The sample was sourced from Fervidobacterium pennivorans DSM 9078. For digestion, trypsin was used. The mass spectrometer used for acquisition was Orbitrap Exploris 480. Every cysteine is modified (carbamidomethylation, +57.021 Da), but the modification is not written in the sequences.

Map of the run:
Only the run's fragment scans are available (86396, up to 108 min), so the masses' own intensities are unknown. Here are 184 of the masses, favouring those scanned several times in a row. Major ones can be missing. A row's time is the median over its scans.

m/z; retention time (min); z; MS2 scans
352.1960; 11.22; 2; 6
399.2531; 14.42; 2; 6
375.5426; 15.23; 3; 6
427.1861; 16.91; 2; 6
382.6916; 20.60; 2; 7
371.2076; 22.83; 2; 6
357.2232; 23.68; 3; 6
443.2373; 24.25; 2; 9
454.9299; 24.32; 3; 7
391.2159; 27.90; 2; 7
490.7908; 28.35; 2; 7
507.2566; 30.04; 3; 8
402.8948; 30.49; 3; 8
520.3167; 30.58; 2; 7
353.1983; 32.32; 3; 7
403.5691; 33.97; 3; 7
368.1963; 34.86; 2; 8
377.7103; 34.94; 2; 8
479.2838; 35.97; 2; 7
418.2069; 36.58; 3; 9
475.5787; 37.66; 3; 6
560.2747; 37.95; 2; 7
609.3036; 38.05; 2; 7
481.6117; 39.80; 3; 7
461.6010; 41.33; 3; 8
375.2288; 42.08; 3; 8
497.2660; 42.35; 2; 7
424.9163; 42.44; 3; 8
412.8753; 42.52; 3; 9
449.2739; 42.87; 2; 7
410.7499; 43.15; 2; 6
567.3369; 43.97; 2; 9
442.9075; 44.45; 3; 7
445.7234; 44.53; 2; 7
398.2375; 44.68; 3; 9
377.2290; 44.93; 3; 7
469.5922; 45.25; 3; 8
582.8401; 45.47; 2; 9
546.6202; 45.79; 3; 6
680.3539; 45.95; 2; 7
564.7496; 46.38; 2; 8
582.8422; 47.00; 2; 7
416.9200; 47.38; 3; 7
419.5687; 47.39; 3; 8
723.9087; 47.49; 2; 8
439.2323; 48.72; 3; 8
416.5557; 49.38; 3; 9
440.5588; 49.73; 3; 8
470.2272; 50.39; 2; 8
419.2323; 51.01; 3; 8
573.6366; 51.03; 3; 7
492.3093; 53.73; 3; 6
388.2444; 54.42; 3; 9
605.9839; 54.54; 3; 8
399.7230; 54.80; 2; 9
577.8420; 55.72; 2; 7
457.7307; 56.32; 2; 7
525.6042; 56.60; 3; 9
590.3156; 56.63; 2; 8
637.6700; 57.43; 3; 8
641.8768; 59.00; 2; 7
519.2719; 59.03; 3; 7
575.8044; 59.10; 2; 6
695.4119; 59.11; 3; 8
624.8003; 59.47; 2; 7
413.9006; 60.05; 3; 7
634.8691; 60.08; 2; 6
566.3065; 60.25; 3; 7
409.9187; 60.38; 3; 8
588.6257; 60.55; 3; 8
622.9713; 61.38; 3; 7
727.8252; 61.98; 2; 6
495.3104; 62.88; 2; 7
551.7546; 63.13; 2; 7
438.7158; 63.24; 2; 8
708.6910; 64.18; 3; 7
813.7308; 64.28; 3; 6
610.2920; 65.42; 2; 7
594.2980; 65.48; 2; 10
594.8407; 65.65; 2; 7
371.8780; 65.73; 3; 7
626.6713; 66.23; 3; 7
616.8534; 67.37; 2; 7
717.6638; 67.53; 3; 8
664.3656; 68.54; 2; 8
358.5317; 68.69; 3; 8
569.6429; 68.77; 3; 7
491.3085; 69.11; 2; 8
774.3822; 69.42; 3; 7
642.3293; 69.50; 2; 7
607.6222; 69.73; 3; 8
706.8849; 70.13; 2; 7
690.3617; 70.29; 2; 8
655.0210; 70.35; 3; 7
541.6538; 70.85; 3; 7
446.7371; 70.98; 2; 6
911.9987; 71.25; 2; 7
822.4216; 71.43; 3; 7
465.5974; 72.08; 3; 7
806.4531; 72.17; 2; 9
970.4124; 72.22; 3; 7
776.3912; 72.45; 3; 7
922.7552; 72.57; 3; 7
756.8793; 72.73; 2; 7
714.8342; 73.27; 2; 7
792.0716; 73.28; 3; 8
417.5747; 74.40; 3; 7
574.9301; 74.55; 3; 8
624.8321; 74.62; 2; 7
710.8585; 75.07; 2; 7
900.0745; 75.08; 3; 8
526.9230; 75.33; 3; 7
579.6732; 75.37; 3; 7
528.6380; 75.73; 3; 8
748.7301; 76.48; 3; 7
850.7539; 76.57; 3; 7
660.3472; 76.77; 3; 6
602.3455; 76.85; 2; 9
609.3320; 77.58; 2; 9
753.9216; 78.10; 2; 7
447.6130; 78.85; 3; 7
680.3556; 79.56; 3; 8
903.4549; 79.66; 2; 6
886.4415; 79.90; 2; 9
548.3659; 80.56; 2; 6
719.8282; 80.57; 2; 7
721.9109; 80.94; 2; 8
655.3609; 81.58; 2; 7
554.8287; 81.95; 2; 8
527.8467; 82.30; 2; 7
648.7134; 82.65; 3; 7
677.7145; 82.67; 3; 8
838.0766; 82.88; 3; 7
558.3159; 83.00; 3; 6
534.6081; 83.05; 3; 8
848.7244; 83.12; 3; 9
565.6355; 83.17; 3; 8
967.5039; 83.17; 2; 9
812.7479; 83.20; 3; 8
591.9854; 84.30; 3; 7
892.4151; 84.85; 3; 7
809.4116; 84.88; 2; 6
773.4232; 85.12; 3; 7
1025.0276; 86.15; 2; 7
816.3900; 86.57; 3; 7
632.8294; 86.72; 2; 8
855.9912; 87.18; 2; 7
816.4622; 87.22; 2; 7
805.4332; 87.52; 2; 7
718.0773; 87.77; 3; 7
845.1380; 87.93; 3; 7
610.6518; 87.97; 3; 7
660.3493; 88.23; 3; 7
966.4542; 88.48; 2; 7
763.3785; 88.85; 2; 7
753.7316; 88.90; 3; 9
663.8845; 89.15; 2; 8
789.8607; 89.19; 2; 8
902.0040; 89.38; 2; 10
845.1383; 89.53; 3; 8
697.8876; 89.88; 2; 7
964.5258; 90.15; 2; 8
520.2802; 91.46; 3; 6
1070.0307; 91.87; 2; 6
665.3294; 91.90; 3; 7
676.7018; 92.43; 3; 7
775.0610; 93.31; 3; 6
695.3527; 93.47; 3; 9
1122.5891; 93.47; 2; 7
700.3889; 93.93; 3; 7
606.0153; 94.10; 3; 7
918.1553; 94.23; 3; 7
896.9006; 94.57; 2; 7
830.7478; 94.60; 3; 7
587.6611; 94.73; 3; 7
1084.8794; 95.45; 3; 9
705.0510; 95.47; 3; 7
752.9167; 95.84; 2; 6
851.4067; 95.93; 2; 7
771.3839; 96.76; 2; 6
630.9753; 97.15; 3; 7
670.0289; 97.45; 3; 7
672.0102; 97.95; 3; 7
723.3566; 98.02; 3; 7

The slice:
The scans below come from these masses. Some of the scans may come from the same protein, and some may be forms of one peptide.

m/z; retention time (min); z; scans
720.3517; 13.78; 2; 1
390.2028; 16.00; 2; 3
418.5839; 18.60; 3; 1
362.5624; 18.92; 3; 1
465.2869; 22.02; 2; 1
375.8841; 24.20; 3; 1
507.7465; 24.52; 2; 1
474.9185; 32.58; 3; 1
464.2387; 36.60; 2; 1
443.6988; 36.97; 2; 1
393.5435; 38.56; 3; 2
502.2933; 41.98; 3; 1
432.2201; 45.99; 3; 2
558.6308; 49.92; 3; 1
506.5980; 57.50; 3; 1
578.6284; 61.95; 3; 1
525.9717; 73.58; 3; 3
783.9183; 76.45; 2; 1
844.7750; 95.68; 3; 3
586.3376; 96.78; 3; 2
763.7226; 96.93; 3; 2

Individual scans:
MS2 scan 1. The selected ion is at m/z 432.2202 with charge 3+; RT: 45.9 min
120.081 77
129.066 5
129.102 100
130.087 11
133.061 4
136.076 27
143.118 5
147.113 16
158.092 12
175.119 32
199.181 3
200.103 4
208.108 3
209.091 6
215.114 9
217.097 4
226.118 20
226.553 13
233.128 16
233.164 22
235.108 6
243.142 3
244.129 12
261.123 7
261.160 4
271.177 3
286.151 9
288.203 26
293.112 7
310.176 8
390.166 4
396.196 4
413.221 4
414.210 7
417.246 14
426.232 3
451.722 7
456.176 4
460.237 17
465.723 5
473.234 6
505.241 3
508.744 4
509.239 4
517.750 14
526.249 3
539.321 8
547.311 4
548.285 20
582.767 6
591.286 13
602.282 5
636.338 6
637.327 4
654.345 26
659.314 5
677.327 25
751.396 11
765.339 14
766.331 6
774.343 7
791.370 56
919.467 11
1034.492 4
Annotation:
175.119 y(1)
288.203 y(2)
417.246 y(3)
548.285 y(4)
677.327 y(5)
791.370 y(6)
919.467 y(7)
460.237 y(7)^2
1034.492 y(8)
517.750 y(8)^2
591.286 y(9)^2
261.160 b(2)
158.092 y(1)-NH3
271.177 y(2)-NH3
659.314 y(5)-H2O
774.343 y(6)-NH3
451.722 y(7)-NH3^2
508.744 y(8)-H2O^2
509.239 y(8)-NH3^2
582.767 y(9)-NH3^2
244.129 b(4)-NH3^2
233.164 a(2)
505.241 internal FDKN
120.081 immonium F
First choice: LFDKNEMELR
Probability correct: 50%
Next best: LFDKNEMEIR - 50%
The I/L forms fit the peaks equally well.
From: Protein translocase subunit SecA (secA, H9UDU6)

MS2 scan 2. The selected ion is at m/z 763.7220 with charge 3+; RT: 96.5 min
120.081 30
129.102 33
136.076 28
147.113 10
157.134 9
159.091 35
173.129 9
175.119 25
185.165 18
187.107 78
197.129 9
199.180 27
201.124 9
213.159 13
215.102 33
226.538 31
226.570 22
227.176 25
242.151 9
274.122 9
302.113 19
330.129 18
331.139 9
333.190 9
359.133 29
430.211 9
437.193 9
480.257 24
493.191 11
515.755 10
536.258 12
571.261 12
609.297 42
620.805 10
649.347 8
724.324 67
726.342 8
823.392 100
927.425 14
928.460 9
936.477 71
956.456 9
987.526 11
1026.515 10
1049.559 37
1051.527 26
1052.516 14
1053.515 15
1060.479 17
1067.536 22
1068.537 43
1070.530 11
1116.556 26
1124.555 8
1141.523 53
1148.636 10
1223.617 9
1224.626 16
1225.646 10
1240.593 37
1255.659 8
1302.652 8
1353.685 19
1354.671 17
Annotation:
175.119 y(1)
333.190 y(3)
480.257 y(4)
609.297 y(5)
724.324 y(6)
823.392 y(7)
936.477 y(8)
1049.559 y(9)
1148.636 y(10)
215.102 b(2)
330.129 b(3)
493.191 b(4)
956.456 b(8)
1141.523 b(10)
571.261 b(10)^2
1240.593 b(11)
620.805 b(11)^2
1353.685 b(12)
187.107 a(2)
185.165 internal IV-CO
199.180 internal LI-CO
213.159 internal IV
227.176 internal LI
120.081 immonium F
136.076 immonium Y
First choice: DVDYIVHNGQVLIVDEFTGR
Probability correct: 99%
From: Protein translocase subunit SecA (secA, H9UDU6)

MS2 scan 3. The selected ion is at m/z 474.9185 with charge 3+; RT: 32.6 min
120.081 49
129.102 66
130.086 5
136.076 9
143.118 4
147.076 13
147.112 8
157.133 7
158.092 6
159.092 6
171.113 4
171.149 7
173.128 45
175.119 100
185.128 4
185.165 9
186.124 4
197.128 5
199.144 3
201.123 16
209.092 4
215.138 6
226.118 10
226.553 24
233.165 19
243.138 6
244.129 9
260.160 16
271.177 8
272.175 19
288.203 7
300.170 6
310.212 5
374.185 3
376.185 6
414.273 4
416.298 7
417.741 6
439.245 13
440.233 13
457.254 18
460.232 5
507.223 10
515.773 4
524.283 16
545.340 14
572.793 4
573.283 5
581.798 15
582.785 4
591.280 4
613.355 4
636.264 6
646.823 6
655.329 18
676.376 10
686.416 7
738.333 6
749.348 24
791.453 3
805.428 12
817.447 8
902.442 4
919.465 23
Annotation:
147.112 y(1)
416.298 y(3)
545.340 y(4)
676.376 y(5)
805.428 y(6)
919.465 y(7)
460.232 y(7)^2
524.283 y(8)^2
581.798 y(9)^2
655.329 y(10)^2
376.185 b(3)
374.185 b(6)^2
129.102 y(1)-H2O
130.086 y(1)-NH3
902.442 y(7)-NH3
515.773 y(8)-NH3^2
572.793 y(9)-H2O^2
573.283 y(9)-NH3^2
646.823 y(10)-NH3^2
244.129 b(4)-NH3^2
233.165 a(2)
120.081 immonium F
First choice: LFDKNEMELRK
Probability correct: 50%
Next best: LFDKNEMEIRK - 50%
The I/L forms fit the peaks equally well.
From: Protein translocase subunit SecA (secA, H9UDU6)

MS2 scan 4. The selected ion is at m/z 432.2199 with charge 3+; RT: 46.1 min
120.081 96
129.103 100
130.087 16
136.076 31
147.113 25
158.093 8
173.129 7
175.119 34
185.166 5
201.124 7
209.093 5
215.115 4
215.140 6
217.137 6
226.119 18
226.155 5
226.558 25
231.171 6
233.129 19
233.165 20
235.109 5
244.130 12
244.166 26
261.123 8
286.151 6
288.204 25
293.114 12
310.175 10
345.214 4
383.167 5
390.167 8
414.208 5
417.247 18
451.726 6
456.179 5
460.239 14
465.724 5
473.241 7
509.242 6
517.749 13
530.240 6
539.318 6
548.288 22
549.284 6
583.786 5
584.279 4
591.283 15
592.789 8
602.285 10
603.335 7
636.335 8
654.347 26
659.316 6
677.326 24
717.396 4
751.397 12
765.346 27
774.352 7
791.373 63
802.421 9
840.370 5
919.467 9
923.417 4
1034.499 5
Annotation:
175.119 y(1)
288.204 y(2)
417.247 y(3)
548.288 y(4)
677.326 y(5)
791.373 y(6)
919.467 y(7)
460.239 y(7)^2
1034.499 y(8)
517.749 y(8)^2
591.283 y(9)^2
158.093 y(1)-NH3
659.316 y(5)-H2O
774.352 y(6)-NH3
451.726 y(7)-NH3^2
509.242 y(8)-NH3^2
244.130 b(4)-NH3^2
233.165 a(2)
120.081 immonium F
First choice: LFDKNEMELR
Probability correct: 50%
Next best: LFDKNEMEIR - 50%
The I/L forms fit the peaks equally well.
From: Protein translocase subunit SecA (secA, H9UDU6)

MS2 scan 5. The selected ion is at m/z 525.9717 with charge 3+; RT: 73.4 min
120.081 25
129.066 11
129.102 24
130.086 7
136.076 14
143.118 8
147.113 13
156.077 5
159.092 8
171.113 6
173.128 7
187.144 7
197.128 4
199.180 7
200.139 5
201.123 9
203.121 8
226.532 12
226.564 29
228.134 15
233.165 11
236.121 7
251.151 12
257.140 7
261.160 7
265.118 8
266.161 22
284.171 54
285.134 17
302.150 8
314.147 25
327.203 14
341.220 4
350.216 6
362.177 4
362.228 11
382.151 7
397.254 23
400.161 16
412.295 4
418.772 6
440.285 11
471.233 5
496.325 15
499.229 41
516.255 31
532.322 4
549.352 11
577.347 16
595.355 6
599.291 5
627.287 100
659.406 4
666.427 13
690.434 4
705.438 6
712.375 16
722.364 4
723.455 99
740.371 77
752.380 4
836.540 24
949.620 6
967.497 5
Annotation:
147.113 y(1)
284.171 y(2)
397.254 y(3)
496.325 y(4)
666.427 y(6)
723.455 y(7)
362.228 y(7)^2
836.540 y(8)
418.772 y(8)^2
949.620 y(9)
285.134 b(2)
400.161 b(3)
499.229 b(4)
627.287 b(5)
314.147 b(5)^2
740.371 b(6)
967.497 b(9)
129.102 y(1)-H2O
130.086 y(1)-NH3
266.161 y(2)-H2O
382.151 b(3)-H2O
722.364 b(6)-H2O
362.177 b(6)-NH3^2
257.140 a(2)
471.233 a(4)
599.291 a(5)
712.375 a(6)
143.118 internal IG-CO
171.113 internal IG
200.139 internal VQ-CO
228.134 internal VQ
251.151 internal LH
327.203 internal GGIV
341.220 internal VQL
350.216 internal VLH
120.081 immonium F
First choice: HFDVQLIGGIVLHK
Probability correct: 99%
From: Protein translocase subunit SecA (secA, H9UDU6)

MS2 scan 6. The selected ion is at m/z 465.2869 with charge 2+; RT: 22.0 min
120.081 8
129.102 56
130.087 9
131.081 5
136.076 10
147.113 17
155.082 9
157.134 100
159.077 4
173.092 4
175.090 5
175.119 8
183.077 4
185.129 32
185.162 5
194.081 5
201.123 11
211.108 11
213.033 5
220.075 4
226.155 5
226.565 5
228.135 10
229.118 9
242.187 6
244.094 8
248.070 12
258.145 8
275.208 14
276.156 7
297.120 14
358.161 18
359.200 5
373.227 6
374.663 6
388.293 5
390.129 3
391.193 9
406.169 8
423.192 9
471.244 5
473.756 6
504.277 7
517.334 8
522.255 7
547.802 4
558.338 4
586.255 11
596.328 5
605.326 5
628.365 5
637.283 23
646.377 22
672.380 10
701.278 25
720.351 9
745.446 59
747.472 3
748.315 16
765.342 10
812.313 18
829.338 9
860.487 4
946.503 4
Annotation:
147.113 y(1)
275.208 y(2)
388.293 y(3)
517.334 y(4)
646.377 y(5)
745.446 y(6)
373.227 y(6)^2
185.129 b(2)
129.102 y(1)-H2O
130.087 y(1)-NH3
628.365 y(5)-H2O
157.134 a(2)
358.161 internal VEE
471.244 internal IVEE
First choice: AIVEEIKK
Probability correct: 99%
From: Protein translocase subunit SecA (secA, H9UDU6)
Likely also present: VQDYM(+15.99)EK (2+), giving b(2) 228.135, y(2) 276.156, y(3) 423.192, y(4) 586.255, y(5) 701.278, y(6) 829.338

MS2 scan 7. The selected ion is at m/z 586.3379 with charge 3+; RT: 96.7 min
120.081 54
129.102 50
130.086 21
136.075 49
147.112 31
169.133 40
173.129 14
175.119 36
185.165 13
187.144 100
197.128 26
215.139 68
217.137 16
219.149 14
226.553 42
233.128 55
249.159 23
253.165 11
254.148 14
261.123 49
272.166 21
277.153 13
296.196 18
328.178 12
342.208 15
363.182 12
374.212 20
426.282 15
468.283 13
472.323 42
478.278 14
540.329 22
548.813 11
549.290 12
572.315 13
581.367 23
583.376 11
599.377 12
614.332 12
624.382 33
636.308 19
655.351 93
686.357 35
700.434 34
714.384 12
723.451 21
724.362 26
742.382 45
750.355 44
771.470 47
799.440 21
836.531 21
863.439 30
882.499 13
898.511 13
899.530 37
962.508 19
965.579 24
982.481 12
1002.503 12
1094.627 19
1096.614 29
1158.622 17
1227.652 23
Annotation:
175.119 y(1)
636.308 y(5)
750.355 y(6)
863.439 y(7)
962.508 y(8)
1158.622 y(10)
215.139 b(2)
599.377 b(6)
572.315 y(5)-CH4SO
686.357 y(6)-CH4SO
799.440 y(7)-CH4SO
898.511 y(8)-CH4SO
1094.627 y(10)-CH4SO
197.128 b(2)-H2O
296.196 b(3)-H2O
468.283 b(5)-H2O
581.367 b(6)-H2O
187.144 a(2)
First choice: TLVATLPVVLNSLM(+15.99)NR
Probability correct: 99%
From: Protein translocase subunit SecA (secA, H9UDU6)

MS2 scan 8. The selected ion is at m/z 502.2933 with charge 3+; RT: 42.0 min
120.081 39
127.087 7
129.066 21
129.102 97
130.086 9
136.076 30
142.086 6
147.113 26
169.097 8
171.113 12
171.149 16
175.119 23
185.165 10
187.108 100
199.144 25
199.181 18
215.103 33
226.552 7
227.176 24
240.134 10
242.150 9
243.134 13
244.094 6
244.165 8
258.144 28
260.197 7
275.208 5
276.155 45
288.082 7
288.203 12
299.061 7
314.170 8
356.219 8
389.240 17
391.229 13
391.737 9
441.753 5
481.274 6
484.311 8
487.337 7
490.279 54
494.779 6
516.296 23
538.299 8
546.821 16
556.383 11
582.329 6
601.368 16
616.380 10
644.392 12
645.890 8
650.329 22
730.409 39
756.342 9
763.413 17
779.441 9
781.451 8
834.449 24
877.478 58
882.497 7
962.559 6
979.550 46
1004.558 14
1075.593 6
Annotation:
175.119 y(1)
288.203 y(2)
516.296 y(4)
644.392 y(5)
781.451 y(6)
391.229 y(6)^2
882.497 y(7)
441.753 y(7)^2
979.550 y(8)
490.279 y(8)^2
546.821 y(9)^2
645.890 y(11)^2
215.103 b(2)
314.170 b(3)
481.274 y(8)-H2O^2
187.108 a(2)
First choice: DVVVIPTHKPMIR
Probability correct: 99%
From: Protein translocase subunit SecA (secA, H9UDU6)

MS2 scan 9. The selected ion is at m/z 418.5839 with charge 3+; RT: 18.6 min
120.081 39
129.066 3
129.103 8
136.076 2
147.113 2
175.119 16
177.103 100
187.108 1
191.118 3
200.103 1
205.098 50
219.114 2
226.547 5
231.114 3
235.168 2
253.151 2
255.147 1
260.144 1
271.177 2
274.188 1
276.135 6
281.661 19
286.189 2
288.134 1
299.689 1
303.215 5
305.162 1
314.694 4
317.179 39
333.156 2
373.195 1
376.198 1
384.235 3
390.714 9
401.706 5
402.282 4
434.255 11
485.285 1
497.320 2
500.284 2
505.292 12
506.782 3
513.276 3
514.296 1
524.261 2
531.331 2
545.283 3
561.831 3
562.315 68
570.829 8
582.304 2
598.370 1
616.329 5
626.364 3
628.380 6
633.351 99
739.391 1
Annotation:
147.113 y(1)
303.215 y(2)
402.282 y(3)
531.331 y(4)
628.380 y(5)
314.694 y(5)^2
570.829 y(9)^2
384.235 b(3)
497.320 b(4)
626.364 b(5)
129.103 y(1)-H2O
286.189 y(2)-NH3
514.296 y(4)-NH3
505.292 y(8)-NH3^2
562.315 y(9)-NH3^2
598.370 a(5)
513.276 internal NRLE
First choice: INRLEPEVRK
Probability correct: 99%
From: Protein translocase subunit SecA (secA, H9UDU6)

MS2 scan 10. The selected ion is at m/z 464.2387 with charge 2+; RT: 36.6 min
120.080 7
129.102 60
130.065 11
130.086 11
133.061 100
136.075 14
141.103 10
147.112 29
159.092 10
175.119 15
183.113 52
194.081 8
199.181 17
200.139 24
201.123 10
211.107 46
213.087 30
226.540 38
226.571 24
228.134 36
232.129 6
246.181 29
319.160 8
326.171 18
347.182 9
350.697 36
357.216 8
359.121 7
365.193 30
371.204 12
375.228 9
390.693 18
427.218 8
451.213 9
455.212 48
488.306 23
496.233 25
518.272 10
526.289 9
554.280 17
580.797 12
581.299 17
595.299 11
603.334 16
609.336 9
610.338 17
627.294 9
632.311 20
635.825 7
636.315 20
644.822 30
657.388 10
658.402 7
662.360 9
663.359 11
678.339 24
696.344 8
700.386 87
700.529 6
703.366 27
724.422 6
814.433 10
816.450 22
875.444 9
Annotation:
133.061 y(1)
232.129 y(2)
228.134 b(2)
365.193 b(3)
496.233 b(4)
595.299 b(5)
696.344 b(6)
211.107 b(2)-NH3
347.182 b(3)-H2O
678.339 b(6)-H2O
200.139 a(2)
First choice: NIHMVTVN
Probability correct: 99%
From: Protein translocase subunit SecA (secA, H9UDU6)

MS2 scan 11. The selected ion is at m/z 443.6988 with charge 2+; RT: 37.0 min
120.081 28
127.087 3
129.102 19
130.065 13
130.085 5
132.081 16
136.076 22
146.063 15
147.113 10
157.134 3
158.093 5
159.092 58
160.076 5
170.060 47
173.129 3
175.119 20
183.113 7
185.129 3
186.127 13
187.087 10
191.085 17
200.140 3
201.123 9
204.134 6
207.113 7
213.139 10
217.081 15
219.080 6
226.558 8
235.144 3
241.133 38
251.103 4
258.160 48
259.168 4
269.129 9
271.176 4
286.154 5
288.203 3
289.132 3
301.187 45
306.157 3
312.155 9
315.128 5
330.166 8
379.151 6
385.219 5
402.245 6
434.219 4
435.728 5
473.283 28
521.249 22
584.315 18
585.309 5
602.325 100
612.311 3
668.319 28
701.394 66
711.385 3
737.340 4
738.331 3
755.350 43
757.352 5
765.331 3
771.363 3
Annotation:
175.119 y(1)
306.157 y(2)
434.219 y(3)
521.249 y(4)
668.319 y(5)
755.350 y(6)
219.080 b(2)
158.093 y(1)-NH3
289.132 y(2)-NH3
737.340 y(6)-H2O
738.331 y(6)-NH3
191.085 a(2)
120.081 immonium F
First choice: MSFSQMR
Probability correct: 99%
From: Protein translocase subunit SecA (secA, H9UDU6)
Likely also present: WVEANIR (2+), giving b(2) 286.154, y(2) 288.203, y(3) 402.245, y(4) 473.283, y(5) 602.325, y(6) 701.394

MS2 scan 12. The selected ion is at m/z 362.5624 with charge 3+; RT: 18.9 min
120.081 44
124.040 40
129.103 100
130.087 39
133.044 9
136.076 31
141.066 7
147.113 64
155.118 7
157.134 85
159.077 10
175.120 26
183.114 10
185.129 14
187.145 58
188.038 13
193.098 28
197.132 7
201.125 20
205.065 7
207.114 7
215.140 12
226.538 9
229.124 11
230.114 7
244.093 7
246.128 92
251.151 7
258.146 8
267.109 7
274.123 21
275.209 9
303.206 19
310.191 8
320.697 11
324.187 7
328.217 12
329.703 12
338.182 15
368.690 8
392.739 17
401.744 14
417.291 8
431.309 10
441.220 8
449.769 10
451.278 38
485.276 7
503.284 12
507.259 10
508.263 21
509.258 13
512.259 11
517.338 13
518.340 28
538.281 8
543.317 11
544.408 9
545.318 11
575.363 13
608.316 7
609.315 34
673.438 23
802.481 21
Annotation:
175.120 y(1)
431.309 y(3)
673.438 y(5)
802.481 y(6)
401.744 y(6)^2
451.278 y(7)^2
185.129 b(2)
328.217 y(5)-H2O^2
392.739 y(6)-H2O^2
157.134 a(2)
First choice: AIVEEIKKR
Probability correct: 50%
Next best: anything else - 50%
From: Protein translocase subunit SecA (secA, H9UDU6), if the peptide is right

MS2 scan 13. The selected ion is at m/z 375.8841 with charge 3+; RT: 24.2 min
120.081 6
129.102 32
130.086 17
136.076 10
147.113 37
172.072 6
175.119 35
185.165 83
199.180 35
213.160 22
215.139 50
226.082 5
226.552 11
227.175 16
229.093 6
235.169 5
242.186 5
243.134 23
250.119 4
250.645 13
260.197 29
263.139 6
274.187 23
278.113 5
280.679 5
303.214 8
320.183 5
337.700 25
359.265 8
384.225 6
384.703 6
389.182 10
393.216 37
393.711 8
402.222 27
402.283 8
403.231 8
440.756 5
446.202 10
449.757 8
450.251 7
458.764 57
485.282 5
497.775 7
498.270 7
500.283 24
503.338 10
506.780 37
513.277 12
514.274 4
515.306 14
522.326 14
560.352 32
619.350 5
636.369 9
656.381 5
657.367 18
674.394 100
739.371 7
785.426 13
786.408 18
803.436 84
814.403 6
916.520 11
Against scan 9, this peptide measures about 128.10 Da lighter. Moved by the same mass, divided by the ion's charge: that scan's y(2) to 175.119 (y(1) here), y(3) to 274.187 (y(2) here), y(4) to 403.231 (y(3) here), y(5) to 500.283 (y(4) here), y(5)^2 to 250.645 (y(4)^2 here).
Annotation:
175.119 y(1)
274.187 y(2)
403.231 y(3)
500.283 y(4)
250.645 y(4)^2
449.757 y(7)^2
506.780 y(8)^2
440.756 y(7)-H2O^2
497.775 y(8)-H2O^2
498.270 y(8)-NH3^2
First choice: INRLEPEVR
Probability correct: 85%
Next best: anything else - 15%
From: Protein translocase subunit SecA (secA, H9UDU6)
Likely also present: GGNYVLK (2+), giving y(1) 147.113, b(3) 229.093, y(2) 260.197, y(3) 359.265, y(4) 522.326, y(5) 636.369

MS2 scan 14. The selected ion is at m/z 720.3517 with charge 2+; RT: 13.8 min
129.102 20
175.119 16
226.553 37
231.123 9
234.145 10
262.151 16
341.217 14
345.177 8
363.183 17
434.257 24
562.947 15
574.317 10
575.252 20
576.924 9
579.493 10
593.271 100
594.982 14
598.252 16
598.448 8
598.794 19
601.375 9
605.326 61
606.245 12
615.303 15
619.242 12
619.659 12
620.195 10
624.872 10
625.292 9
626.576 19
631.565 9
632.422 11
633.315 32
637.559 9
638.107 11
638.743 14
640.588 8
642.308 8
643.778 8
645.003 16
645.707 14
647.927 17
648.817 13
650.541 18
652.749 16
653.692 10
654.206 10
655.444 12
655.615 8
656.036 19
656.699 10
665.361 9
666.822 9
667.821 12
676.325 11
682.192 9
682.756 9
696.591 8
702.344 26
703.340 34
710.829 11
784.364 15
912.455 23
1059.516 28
Annotation:
175.119 y(1)
784.364 y(6)
912.455 y(7)
1059.516 y(8)
598.794 y(9)^2
363.183 b(3)-H2O
First choice: DKHFKVDEEHR
Probability correct: 80%
Next best: anything else - 20%
From: Protein translocase subunit SecA (secA, H9UDU6), if the peptide is right

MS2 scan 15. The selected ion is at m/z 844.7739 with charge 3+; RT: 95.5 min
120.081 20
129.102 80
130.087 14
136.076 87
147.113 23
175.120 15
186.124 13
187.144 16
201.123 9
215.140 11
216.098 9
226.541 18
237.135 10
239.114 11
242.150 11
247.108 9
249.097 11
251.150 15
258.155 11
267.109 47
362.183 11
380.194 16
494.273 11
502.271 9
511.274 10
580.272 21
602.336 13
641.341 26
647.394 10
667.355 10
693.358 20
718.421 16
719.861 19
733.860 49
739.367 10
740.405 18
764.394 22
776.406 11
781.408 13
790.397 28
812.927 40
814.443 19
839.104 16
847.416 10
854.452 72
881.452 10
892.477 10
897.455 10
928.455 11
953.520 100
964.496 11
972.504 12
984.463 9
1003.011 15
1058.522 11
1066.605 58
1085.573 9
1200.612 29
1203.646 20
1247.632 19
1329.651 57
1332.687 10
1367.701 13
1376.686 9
Annotation:
175.120 y(1)
494.273 y(4)
641.341 y(5)
740.405 y(6)
854.452 y(7)
953.520 y(8)
1066.605 y(9)
602.336 y(10)^2
1003.011 y(17)^2
186.124 b(2)
972.504 b(9)
1085.573 b(10)
1200.612 b(11)
1329.651 b(12)
733.860 b(13)^2
790.397 b(14)^2
258.155 y(2)-H2O
1058.522 y(18)-NH3^2
839.104 parent-NH3^3
187.144 internal TL-CO
201.123 internal SL
215.140 internal TL
216.098 internal QS
239.114 internal EH-CO
242.150 internal LQ
249.097 internal EH-H2O
251.150 internal HL
267.109 internal EH
362.183 internal EHL-H2O
380.194 internal EHL
120.081 immonium F
First choice: KGTLQSLDELDEHLVNVFAFTR
Probability correct: 99%
From: Protein translocase subunit SecA (secA, H9UDU6)

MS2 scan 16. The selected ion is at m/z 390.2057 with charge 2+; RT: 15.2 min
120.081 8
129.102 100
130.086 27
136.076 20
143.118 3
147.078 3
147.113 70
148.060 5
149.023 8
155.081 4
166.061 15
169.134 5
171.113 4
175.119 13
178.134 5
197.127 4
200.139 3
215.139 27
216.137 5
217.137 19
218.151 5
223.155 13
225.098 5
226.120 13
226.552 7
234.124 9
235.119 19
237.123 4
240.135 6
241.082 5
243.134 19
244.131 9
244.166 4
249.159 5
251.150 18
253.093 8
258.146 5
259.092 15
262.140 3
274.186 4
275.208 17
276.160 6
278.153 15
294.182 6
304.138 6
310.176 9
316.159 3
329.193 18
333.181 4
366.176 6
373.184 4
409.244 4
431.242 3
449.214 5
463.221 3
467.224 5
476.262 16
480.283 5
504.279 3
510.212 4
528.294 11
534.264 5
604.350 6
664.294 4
Annotation:
147.113 y(1)
310.176 y(2)
409.244 y(3)
480.283 y(4)
276.160 y(5)^2
333.181 y(6)^2
129.102 y(1)-H2O
130.086 y(1)-NH3
136.076 immonium Y
First choice: NNAAVYK
Probability correct: 90%
From: Protein translocase subunit SecA (secA, H9UDU6)

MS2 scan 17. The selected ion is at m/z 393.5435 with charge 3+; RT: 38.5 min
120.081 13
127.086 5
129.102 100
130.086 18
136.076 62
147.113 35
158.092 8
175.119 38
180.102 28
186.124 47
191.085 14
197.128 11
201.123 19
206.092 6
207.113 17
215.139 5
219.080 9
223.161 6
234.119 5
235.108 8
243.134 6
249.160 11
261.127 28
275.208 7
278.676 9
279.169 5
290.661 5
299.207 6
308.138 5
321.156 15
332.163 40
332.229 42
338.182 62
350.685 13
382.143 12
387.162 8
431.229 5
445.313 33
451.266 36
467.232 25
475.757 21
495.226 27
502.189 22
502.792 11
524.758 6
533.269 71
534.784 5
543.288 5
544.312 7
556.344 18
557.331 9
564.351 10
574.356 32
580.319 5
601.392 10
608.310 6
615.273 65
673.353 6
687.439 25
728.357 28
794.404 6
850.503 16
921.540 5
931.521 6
Annotation:
175.119 y(1)
338.182 y(2)
451.266 y(3)
564.351 y(4)
794.404 y(6)
475.757 y(7)^2
533.269 y(8)^2
615.273 b(5)
308.138 b(5)^2
728.357 b(6)
158.092 y(1)-NH3
321.156 y(2)-NH3
524.758 y(8)-NH3^2
201.123 a(2)
387.162 internal DRD
502.189 internal DRDD
136.076 immonium Y
First choice: IDRDDLIYR
Probability correct: 99%
From: Protein translocase subunit SecA (secA, H9UDU6)

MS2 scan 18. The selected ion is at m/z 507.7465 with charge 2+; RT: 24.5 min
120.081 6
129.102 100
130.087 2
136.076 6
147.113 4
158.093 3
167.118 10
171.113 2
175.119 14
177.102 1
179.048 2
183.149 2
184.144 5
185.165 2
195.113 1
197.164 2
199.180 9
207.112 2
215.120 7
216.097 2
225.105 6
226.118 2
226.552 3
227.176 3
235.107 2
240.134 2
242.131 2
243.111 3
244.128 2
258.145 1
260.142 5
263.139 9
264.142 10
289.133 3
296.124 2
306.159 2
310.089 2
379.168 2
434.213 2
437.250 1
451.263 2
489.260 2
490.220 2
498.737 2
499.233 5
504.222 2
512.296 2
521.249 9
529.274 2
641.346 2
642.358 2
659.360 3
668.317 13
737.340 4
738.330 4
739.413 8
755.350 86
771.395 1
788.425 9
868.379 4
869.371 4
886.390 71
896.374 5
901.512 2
Compared with scan 11, the neutral mass is about 128.10 Da heavier. Shared peaks include scan 11's y(1), y(2), y(3), y(4), y(5) and y(6).
Annotation:
175.119 y(1)
306.159 y(2)
434.213 y(3)
521.249 y(4)
668.317 y(5)
755.350 y(6)
886.390 y(7)
260.142 b(2)
158.093 y(1)-NH3
289.133 y(2)-NH3
504.222 y(4)-NH3
737.340 y(6)-H2O
738.330 y(6)-NH3
868.379 y(7)-H2O
869.371 y(7)-NH3
242.131 b(2)-H2O
498.737 parent-H2O^2
499.233 parent-NH3^2
207.112 internal SF-CO
216.097 internal SQ
235.107 internal SF
120.081 immonium F
First choice: KMSFSQMR
Probability correct: 99%
From: Protein translocase subunit SecA (secA, H9UDU6)

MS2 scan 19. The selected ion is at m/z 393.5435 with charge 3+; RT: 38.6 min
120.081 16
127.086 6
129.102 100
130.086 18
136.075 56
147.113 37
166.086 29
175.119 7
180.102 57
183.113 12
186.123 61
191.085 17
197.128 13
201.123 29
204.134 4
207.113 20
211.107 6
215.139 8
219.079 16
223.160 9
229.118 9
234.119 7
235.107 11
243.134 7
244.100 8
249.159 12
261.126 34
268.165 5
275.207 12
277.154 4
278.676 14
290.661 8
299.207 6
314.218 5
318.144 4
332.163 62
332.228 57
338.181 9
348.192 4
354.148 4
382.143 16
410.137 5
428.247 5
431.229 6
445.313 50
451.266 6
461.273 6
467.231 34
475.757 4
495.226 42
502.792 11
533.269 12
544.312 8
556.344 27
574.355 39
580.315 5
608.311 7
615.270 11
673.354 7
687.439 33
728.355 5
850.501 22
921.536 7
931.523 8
The same precursor as scan 17 and at about the same time. The peaks in common include that scan's b(5), b(6), y(1), y(2), y(3), y(7)^2 and y(8)^2.
Annotation:
175.119 y(1)
338.181 y(2)
451.266 y(3)
475.757 y(7)^2
533.269 y(8)^2
229.118 b(2)
615.270 b(5)
728.355 b(6)
211.107 b(2)-H2O
201.123 a(2)
136.075 immonium Y
First choice: IDRDDLIYR
Probability correct: 90%
From: Protein translocase subunit SecA (secA, H9UDU6)

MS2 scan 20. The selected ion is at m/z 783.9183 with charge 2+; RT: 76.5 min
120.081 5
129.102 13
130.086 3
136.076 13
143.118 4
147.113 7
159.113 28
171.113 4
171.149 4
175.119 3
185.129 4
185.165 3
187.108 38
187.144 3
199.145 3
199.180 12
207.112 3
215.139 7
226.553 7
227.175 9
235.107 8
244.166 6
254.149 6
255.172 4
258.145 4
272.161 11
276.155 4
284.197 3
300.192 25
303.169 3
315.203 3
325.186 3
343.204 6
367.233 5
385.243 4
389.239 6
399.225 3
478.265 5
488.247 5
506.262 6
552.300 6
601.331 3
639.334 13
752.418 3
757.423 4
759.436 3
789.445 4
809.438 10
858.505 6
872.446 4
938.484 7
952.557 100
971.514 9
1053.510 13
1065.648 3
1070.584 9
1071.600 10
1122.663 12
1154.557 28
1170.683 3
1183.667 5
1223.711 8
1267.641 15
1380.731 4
Annotation:
147.113 y(1)
276.155 y(2)
389.239 y(3)
552.300 y(4)
639.334 y(5)
752.418 y(6)
809.438 y(7)
938.484 y(8)
1053.510 y(9)
1154.557 y(10)
1267.641 y(11)
1380.731 y(12)
187.108 b(2)
300.192 b(3)
129.102 y(1)-H2O
130.086 y(1)-NH3
258.145 y(2)-H2O
159.113 a(2)
136.076 immonium Y
First choice: SVILTDEGISYLEK
Probability correct: 99%
From: Protein translocase subunit SecA (secA, H9UDU6)

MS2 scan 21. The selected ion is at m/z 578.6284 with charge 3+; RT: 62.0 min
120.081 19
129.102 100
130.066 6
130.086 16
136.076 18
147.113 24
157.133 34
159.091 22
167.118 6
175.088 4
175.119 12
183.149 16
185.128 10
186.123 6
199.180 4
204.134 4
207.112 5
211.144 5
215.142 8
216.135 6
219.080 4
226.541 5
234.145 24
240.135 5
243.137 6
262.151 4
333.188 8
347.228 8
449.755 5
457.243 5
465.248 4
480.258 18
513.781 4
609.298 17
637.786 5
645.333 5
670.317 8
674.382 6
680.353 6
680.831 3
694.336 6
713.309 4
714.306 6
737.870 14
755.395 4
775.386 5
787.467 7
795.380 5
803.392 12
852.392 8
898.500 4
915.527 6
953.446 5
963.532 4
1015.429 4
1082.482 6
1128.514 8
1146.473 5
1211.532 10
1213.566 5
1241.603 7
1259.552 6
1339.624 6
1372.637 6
Annotation:
147.113 y(1)
234.145 y(2)
347.228 y(3)
737.870 y(12)^2
803.392 y(13)^2
637.786 b(10)^2
129.102 y(1)-H2O
130.086 y(1)-NH3
216.135 y(2)-H2O
120.081 immonium F
136.076 immonium Y
First choice: KMSFSQMRDYILSK
Probability correct: 90%
From: Protein translocase subunit SecA (secA, H9UDU6)

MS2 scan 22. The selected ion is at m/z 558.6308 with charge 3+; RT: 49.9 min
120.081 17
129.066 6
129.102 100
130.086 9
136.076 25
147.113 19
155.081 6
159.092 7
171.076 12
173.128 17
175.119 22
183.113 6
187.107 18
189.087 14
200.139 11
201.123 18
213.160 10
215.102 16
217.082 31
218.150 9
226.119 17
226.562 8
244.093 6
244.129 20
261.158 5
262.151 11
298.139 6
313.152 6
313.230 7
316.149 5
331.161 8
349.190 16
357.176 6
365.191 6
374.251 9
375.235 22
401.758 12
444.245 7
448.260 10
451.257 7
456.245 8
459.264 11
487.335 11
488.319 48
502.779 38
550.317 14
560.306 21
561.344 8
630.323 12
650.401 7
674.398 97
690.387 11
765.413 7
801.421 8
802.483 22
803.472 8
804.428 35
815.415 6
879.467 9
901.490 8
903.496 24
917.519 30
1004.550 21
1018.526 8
Annotation:
175.119 y(1)
374.251 y(3)
487.335 y(4)
650.401 y(5)
879.467 y(7)
365.191 b(3)
200.139 a(2)
136.076 immonium Y
First choice: NIHMVTVNDYLAKR
Probability correct: 90%
From: Protein translocase subunit SecA (secA, H9UDU6)

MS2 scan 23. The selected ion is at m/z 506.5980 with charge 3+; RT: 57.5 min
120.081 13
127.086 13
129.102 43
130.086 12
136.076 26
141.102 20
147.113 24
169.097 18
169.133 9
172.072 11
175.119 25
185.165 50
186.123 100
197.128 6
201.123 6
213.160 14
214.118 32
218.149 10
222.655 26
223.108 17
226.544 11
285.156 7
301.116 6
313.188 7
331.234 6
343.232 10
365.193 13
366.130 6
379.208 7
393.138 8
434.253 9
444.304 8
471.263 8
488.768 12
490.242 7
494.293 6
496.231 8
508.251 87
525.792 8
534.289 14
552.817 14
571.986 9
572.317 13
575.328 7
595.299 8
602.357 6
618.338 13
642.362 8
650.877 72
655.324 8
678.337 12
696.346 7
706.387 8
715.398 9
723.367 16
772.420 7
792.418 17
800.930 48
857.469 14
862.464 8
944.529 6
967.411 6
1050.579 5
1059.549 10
Relative to scan 22, this peptide measures about 156.10 Da lighter. The peaks in common include that scan's b(3). Shifted by that mass: scan 22's y(3) to 218.149 (y(2) here), y(4) to 331.234 (y(3) here), y(5) to 494.293 (y(4) here), y(7) to 723.367 (y(6) here).
Annotation:
147.113 y(1)
218.149 y(2)
331.234 y(3)
494.293 y(4)
723.367 y(6)
365.193 b(3)
496.231 b(4)
595.299 b(5)
696.346 b(6)
129.102 y(1)-H2O
130.086 y(1)-NH3
201.123 y(2)-NH3
678.337 b(6)-H2O
136.076 immonium Y
First choice: NIHMVTVNDYLAK
Probability correct: 90%
From: Protein translocase subunit SecA (secA, H9UDU6)

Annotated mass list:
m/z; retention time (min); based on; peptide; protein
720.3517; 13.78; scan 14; DKHFKVDEEHR (uncertain); secA, if the peptide is right
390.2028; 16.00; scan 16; NNAAVYK; secA
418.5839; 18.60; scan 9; INRLEPEVRK; secA
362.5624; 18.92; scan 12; AIVEEIKKR (only a guess); secA, if the peptide is right
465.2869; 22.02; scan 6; AIVEEIKK; secA
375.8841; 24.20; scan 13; INRLEPEVR; secA
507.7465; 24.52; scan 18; KMSFSQMR; secA
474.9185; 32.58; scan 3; LFDKNEMELRK (I or L uncertain); secA
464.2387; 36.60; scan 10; NIHMVTVN; secA
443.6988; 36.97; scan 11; MSFSQMR; secA
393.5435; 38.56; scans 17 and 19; IDRDDLIYR; secA
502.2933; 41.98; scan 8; DVVVIPTHKPMIR; secA
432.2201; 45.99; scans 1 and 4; LFDKNEMELR (I or L uncertain); secA
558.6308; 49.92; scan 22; NIHMVTVNDYLAKR; secA
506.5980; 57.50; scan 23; NIHMVTVNDYLAK; secA
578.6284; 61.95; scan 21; KMSFSQMRDYILSK; secA
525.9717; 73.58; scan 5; HFDVQLIGGIVLHK; secA
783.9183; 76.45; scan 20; SVILTDEGISYLEK; secA
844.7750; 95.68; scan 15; KGTLQSLDELDEHLVNVFAFTR; secA
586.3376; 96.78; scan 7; TLVATLPVVLNSLM(+15.99)NR; secA
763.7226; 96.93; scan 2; DVDYIVHNGQVLIVDEFTGR; secA

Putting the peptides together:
- Scans 1, 2, 3, 4, 5, 6, 7, 8, 9, 10, 11, 13, 15, 16, 17, 18, 19, 20, 21, 22 and 23: 19 peptides of Protein translocase subunit SecA (secA, H9UDU6). These scans cover residues 8-18, 26-70, 81-94, 107-136, 279-285, 308-321, 353-372, 438-459 and 467-474 of its 869 residues. Scans 12 and 14 may belong here too.